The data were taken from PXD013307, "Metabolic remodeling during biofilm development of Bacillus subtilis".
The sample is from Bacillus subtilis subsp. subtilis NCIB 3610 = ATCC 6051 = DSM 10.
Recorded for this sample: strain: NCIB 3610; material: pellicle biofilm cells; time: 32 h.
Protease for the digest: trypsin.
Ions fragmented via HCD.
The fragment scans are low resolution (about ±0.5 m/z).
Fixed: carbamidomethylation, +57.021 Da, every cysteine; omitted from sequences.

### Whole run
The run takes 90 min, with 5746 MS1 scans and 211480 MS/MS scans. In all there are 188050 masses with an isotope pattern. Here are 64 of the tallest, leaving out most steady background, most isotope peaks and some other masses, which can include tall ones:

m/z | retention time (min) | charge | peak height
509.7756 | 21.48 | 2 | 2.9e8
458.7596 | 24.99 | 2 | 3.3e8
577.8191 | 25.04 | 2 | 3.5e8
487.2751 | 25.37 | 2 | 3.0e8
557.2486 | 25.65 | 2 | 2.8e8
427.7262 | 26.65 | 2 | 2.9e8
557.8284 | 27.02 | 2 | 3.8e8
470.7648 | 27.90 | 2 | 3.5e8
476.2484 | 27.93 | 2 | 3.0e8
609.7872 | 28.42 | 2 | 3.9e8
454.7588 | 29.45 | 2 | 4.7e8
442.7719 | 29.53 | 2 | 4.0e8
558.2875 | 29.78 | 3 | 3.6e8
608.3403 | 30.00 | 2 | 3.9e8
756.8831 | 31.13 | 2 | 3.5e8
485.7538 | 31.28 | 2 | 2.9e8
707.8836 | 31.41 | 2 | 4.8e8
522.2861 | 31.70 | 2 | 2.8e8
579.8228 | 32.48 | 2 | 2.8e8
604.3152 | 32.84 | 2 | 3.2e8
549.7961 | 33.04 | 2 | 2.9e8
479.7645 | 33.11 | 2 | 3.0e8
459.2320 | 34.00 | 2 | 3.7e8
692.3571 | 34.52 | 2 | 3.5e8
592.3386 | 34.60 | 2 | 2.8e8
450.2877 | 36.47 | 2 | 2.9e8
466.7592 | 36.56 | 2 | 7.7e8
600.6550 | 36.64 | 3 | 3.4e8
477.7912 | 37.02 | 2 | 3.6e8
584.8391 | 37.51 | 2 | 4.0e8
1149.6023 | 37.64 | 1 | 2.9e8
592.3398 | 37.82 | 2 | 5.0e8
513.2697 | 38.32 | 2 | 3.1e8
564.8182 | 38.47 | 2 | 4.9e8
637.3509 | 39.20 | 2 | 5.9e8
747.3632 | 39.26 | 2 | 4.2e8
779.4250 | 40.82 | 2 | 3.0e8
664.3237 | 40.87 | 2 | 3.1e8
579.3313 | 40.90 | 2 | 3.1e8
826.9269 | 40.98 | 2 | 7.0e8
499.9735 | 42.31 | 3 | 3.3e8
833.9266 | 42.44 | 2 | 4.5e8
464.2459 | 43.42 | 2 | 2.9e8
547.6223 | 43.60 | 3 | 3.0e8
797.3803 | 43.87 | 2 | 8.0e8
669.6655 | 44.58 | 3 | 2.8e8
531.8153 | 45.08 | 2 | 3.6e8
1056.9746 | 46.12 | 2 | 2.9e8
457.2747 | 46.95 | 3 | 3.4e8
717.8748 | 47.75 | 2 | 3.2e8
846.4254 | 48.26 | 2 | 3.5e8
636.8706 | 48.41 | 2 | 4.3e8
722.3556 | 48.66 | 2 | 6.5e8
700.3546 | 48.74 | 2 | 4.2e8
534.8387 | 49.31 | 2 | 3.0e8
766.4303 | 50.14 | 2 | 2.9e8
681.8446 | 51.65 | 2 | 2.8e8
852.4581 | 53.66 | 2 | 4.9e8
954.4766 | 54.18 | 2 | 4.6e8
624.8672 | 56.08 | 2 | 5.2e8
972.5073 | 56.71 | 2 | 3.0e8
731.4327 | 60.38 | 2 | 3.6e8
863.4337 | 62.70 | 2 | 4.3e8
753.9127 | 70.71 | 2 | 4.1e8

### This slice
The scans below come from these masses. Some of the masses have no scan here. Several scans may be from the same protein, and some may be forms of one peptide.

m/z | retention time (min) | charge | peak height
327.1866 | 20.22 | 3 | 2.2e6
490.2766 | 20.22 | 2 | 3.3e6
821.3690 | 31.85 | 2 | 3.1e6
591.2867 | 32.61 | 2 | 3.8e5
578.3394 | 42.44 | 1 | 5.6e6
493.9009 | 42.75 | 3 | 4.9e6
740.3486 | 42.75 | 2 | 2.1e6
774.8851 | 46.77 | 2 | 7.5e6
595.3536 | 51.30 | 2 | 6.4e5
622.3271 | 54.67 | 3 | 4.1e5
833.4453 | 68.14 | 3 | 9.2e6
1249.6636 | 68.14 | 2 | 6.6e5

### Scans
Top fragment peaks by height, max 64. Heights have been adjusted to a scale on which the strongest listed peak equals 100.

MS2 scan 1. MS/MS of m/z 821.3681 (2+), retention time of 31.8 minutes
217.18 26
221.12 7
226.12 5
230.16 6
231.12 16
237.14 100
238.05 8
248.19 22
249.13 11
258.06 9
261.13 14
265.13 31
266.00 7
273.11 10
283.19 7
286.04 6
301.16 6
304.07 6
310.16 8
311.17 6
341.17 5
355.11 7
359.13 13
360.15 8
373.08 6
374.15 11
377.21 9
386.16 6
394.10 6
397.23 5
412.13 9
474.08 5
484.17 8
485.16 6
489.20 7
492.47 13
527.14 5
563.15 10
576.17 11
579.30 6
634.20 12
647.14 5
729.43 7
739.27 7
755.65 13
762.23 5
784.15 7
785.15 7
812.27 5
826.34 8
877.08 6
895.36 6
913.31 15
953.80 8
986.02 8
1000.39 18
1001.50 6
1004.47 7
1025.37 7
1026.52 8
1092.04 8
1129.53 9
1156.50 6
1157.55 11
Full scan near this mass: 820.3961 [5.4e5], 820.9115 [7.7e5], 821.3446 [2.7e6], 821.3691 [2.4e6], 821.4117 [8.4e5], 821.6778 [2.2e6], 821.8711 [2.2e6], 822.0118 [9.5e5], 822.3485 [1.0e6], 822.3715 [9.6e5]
Possible peptides:
#1 TYFTESSSYSDINK (99%)
From: Asparagine synthetase [glutamine-hydrolyzing] 1 (asnB, P54420)
Identified fragments: 261.13 -> y2 | 374.15 -> y3 | 489.20 -> y4 | 576.17 -> y5 | 739.27 -> y6 | 826.34 -> y7 | 913.31 -> y8 | 1000.39 -> y9 | 1129.53 -> y10 | 265.13 -> b2 | 412.13 -> b3 | 895.36 -> y8-H2O | 394.10 -> b3-H2O | 237.14 -> a2 | 812.27 -> parent-H2O²⁺ | 1001.50 -> y9 iso1

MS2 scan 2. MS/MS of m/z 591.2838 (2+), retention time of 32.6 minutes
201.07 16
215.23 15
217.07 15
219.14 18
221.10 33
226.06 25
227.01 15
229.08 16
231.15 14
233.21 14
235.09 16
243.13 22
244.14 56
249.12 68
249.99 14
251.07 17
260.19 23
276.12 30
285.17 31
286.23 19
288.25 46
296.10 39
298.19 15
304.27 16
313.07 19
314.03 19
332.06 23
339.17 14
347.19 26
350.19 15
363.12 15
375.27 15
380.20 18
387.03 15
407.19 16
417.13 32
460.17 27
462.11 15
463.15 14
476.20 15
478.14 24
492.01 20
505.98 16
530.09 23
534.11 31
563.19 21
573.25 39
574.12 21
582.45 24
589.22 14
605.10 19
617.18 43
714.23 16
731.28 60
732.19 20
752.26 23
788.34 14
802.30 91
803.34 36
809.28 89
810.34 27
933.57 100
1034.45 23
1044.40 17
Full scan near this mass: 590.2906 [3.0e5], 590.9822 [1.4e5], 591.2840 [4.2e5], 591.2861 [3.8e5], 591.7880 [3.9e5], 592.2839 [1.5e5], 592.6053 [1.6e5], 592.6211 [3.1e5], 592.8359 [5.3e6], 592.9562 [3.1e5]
Possible peptides:
#1 M(ox)TMANSLELR (90%)
From: Asparagine synthetase [glutamine-hydrolyzing] 1 (asnB, P54420)
Identified fragments: 288.25 -> y2 | 417.13 -> y3 | 530.09 -> y4 | 617.18 -> y5 | 731.28 -> y6 | 802.30 -> y7 | 933.57 -> y8 | 1034.45 -> y9 | 249.12 -> b2 | 380.20 -> b3 | 221.10 -> a2 | 582.45 -> parent-H2O²⁺ | 732.19 -> y6 iso1 | 803.34 -> y7 iso1

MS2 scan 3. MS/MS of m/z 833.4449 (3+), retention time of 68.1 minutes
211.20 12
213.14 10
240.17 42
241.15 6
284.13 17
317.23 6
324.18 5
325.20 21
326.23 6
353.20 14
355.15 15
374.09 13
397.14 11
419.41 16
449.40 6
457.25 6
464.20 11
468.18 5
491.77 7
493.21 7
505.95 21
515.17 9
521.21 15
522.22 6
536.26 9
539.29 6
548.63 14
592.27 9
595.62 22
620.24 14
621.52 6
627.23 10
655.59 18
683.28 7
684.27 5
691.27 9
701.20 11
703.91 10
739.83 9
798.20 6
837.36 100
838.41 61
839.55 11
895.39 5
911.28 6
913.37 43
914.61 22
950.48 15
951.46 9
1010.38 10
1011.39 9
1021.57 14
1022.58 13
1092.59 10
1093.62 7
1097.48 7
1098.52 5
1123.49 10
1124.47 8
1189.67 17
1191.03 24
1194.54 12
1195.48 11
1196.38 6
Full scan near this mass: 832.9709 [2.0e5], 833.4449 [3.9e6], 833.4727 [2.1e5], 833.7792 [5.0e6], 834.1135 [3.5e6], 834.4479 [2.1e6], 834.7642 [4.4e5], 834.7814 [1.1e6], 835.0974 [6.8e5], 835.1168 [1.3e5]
Possible peptides:
#1 IVWHFDDPLADPAAIPLYFVAK (99%)
From: Asparagine synthetase [glutamine-hydrolyzing] 1 (asnB, P54420)
Identified fragments: 317.23 -> y3 | 464.20 -> y4 | 627.23 -> y5 | 837.36 -> y7 | 419.41 -> y7²⁺ | 950.48 -> y8 | 1021.57 -> y9 | 1092.59 -> y10 | 1189.67 -> y11 | 595.62 -> y11²⁺ | 213.14 -> b2 | 536.26 -> b4 | 683.28 -> b5 | 798.20 -> b6 | 913.37 -> b7 | 457.25 -> b7²⁺ | 1010.38 -> b8 | 505.95 -> b8²⁺ | 1123.49 -> b9 | 1194.54 -> b10 | 655.59 -> b11²⁺ | 703.91 -> b12²⁺ | 739.83 -> b13²⁺ | 895.39 -> b7-H2O | 838.41 -> y7 iso1 | 951.46 -> y8 iso1 | 1093.62 -> y10 iso1 | 1124.47 -> b9 iso1 | 1195.48 -> b10 iso1

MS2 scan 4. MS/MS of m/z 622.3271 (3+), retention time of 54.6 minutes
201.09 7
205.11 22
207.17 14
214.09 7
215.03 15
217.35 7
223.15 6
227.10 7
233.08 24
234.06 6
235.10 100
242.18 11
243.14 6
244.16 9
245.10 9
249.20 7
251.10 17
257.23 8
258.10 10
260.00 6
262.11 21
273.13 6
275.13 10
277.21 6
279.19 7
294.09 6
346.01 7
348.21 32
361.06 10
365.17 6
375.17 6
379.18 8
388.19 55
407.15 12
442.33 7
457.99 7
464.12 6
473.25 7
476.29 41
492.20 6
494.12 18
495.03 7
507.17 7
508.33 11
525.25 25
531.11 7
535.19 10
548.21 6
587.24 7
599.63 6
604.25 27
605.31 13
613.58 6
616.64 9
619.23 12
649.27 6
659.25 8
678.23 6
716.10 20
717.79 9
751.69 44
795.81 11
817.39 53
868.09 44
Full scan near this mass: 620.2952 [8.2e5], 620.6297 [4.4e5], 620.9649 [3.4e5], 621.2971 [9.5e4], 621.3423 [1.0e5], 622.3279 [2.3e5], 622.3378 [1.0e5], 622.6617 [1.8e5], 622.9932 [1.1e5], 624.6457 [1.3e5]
Possible peptides:
#1 MTMANSLELRVPFLDK (99%)
From: Asparagine synthetase [glutamine-hydrolyzing] 1 (asnB, P54420)
Identified fragments: 262.11 -> y2 | 375.17 -> y3 | 619.23 -> y5 | 494.12 -> y8²⁺ | 716.10 -> y12²⁺ | 751.69 -> y13²⁺ | 817.39 -> y14²⁺ | 233.08 -> b2 | 244.16 -> y2-H2O | 215.03 -> b2-H2O | 205.11 -> a2 | 407.15 -> a4 | 616.64 -> parent-H2O³⁺

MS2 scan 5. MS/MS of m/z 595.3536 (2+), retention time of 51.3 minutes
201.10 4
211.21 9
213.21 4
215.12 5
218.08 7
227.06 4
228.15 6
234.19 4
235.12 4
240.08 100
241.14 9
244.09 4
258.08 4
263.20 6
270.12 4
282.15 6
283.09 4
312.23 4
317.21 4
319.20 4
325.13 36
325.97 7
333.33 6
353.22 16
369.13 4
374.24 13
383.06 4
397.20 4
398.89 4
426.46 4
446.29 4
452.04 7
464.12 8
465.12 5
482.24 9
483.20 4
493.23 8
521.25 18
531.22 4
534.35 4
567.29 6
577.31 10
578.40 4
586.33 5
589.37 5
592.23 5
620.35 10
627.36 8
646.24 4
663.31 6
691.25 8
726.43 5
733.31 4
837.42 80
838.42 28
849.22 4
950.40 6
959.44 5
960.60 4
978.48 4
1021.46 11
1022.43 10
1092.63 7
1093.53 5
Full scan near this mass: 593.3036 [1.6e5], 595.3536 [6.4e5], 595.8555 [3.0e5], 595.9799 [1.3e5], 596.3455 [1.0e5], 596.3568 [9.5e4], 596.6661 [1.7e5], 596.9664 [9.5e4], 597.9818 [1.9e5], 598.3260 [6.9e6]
Compared with scan 3, the neutral mass is about 1308.62 Da lighter. Recurring here: scan 3's y3, y4, y5, y7, y8, y9 and y10.
Possible peptides:
#1 PAAIPLYFVAK (99%)
From: Asparagine synthetase [glutamine-hydrolyzing] 1 (asnB, P54420)
Identified fragments: 218.08 -> y2 | 317.21 -> y3 | 464.12 -> y4 | 627.36 -> y5 | 837.42 -> y7 | 950.40 -> y8 | 1021.46 -> y9 | 1092.63 -> y10 | 240.08 -> b3 | 353.22 -> b4 | 726.43 -> b7 | 201.10 -> y2-NH3 | 446.29 -> y4-H2O | 325.13 -> a4 | 838.42 -> y7 iso1 | 1093.53 -> y10 iso1

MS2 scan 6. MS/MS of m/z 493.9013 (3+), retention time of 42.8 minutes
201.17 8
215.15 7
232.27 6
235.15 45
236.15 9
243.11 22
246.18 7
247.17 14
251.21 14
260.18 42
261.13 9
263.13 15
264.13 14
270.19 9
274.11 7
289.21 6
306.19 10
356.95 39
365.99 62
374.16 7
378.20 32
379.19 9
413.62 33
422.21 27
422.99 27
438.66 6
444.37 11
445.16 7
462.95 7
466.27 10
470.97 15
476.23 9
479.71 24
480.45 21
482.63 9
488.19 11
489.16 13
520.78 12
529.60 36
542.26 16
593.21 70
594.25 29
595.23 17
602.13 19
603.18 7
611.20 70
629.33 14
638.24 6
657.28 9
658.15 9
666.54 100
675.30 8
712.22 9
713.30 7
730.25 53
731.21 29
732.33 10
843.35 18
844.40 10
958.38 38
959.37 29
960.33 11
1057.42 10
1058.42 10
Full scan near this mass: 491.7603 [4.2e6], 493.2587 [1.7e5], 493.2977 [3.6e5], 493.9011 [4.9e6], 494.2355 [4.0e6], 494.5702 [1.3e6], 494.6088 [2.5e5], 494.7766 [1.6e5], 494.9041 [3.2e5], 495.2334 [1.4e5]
Possible peptides:
#1 MQYVDIHTWMR (99%)
From: Asparagine synthetase [glutamine-hydrolyzing] 1 (asnB, P54420)
Identified fragments: 306.19 -> y2 | 593.21 -> y4 | 730.25 -> y5 | 365.99 -> y5²⁺ | 843.35 -> y6 | 422.21 -> y6²⁺ | 958.38 -> y7 | 479.71 -> y7²⁺ | 1057.42 -> y8 | 529.60 -> y8²⁺ | 611.20 -> y9²⁺ | 675.30 -> y10²⁺ | 260.18 -> b2 | 422.99 -> b3 | 444.37 -> b7²⁺ | 289.21 -> y2-NH3 | 712.22 -> y5-H2O | 594.25 -> y4 iso1 | 731.21 -> y5 iso1 | 844.40 -> y6 iso1 | 959.37 -> y7 iso1

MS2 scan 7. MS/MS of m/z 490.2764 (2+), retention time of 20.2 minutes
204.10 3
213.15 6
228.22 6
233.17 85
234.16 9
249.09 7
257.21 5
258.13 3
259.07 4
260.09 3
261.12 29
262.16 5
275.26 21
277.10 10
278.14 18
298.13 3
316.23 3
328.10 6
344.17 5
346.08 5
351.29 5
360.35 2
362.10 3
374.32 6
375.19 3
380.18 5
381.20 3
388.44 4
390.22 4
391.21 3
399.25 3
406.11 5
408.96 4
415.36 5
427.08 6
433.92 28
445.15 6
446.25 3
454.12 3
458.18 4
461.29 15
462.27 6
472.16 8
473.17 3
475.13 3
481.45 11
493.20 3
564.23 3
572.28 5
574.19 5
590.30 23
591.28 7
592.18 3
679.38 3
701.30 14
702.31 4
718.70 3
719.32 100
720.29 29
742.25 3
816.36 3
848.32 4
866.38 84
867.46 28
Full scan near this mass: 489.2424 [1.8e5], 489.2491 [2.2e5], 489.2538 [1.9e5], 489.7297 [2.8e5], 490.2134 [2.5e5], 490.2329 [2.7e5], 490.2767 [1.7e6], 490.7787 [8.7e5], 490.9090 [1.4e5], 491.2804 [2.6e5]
Possible peptides:
#1 IFEESVKK (99%)
From: Asparagine synthetase [glutamine-hydrolyzing] 1 (asnB, P54420)
Identified fragments: 275.26 -> y2 | 374.32 -> y3 | 461.29 -> y4 | 590.30 -> y5 | 719.32 -> y6 | 866.38 -> y7 | 433.92 -> y7²⁺ | 261.12 -> b2 | 390.22 -> b3 | 257.21 -> y2-H2O | 572.28 -> y5-H2O | 701.30 -> y6-H2O | 816.36 -> b7-NH3 | 233.17 -> a2 | 362.10 -> a3 | 481.45 -> parent-H2O²⁺ | 462.27 -> y4 iso1 | 591.28 -> y5 iso1 | 720.29 -> y6 iso1 | 867.46 -> y7 iso1

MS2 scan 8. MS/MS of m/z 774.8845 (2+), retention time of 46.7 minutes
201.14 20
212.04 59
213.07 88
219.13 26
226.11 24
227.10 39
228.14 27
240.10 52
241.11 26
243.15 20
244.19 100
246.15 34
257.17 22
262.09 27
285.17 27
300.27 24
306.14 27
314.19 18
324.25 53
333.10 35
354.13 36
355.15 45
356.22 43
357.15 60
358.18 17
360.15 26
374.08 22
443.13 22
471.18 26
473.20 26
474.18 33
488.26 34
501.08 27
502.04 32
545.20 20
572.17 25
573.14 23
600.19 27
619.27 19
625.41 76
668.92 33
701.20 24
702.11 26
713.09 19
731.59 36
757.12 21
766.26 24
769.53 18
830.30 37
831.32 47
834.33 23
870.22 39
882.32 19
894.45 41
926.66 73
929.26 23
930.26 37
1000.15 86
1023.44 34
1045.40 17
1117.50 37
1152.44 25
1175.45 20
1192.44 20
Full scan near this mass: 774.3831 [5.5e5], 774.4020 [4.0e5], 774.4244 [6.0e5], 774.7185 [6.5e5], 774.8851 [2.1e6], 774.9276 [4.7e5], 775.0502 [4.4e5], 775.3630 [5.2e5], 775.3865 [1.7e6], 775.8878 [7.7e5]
Possible peptides:
#1 VISPEEYMNELPK (99%)
From: Asparagine synthetase [glutamine-hydrolyzing] 1 (asnB, P54420)
Identified fragments: 244.19 -> y2 | 357.15 -> y3 | 600.19 -> y5 | 731.59 -> y6 | 894.45 -> y7 | 1023.44 -> y8 | 1152.44 -> y9 | 625.41 -> y10²⁺ | 668.92 -> y11²⁺ | 213.07 -> b2 | 300.27 -> b3 | 1192.44 -> b10 | 226.11 -> y2-H2O | 1045.40 -> b9-H2O | 1175.45 -> b10-NH3 | 358.18 -> y3 iso1

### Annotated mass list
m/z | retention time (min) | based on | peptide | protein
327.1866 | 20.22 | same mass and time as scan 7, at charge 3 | IFEESVKK | asnB
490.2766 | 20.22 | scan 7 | IFEESVKK | asnB
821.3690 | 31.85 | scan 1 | TYFTESSSYSDINK | asnB
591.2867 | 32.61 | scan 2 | M(ox)TMANSLELR | asnB
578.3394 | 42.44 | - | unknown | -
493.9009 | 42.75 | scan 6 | MQYVDIHTWMR | asnB
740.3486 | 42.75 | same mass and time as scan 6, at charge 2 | MQYVDIHTWMR | asnB
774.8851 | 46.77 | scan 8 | VISPEEYMNELPK | asnB
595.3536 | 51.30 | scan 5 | PAAIPLYFVAK | asnB
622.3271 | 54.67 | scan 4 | MTMANSLELRVPFLDK | asnB
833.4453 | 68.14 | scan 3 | IVWHFDDPLADPAAIPLYFVAK | asnB
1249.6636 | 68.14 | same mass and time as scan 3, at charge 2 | IVWHFDDPLADPAAIPLYFVAK | asnB

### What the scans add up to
- Scans 1, 2, 3, 4, 5, 6, 7 and 8: 8 peptides of Asparagine synthetase [glutamine-hydrolyzing] 1 (asnB, P54420). These scans cover residues 316-350, 429-436, 454-478 and 488-503 of its 632 residues.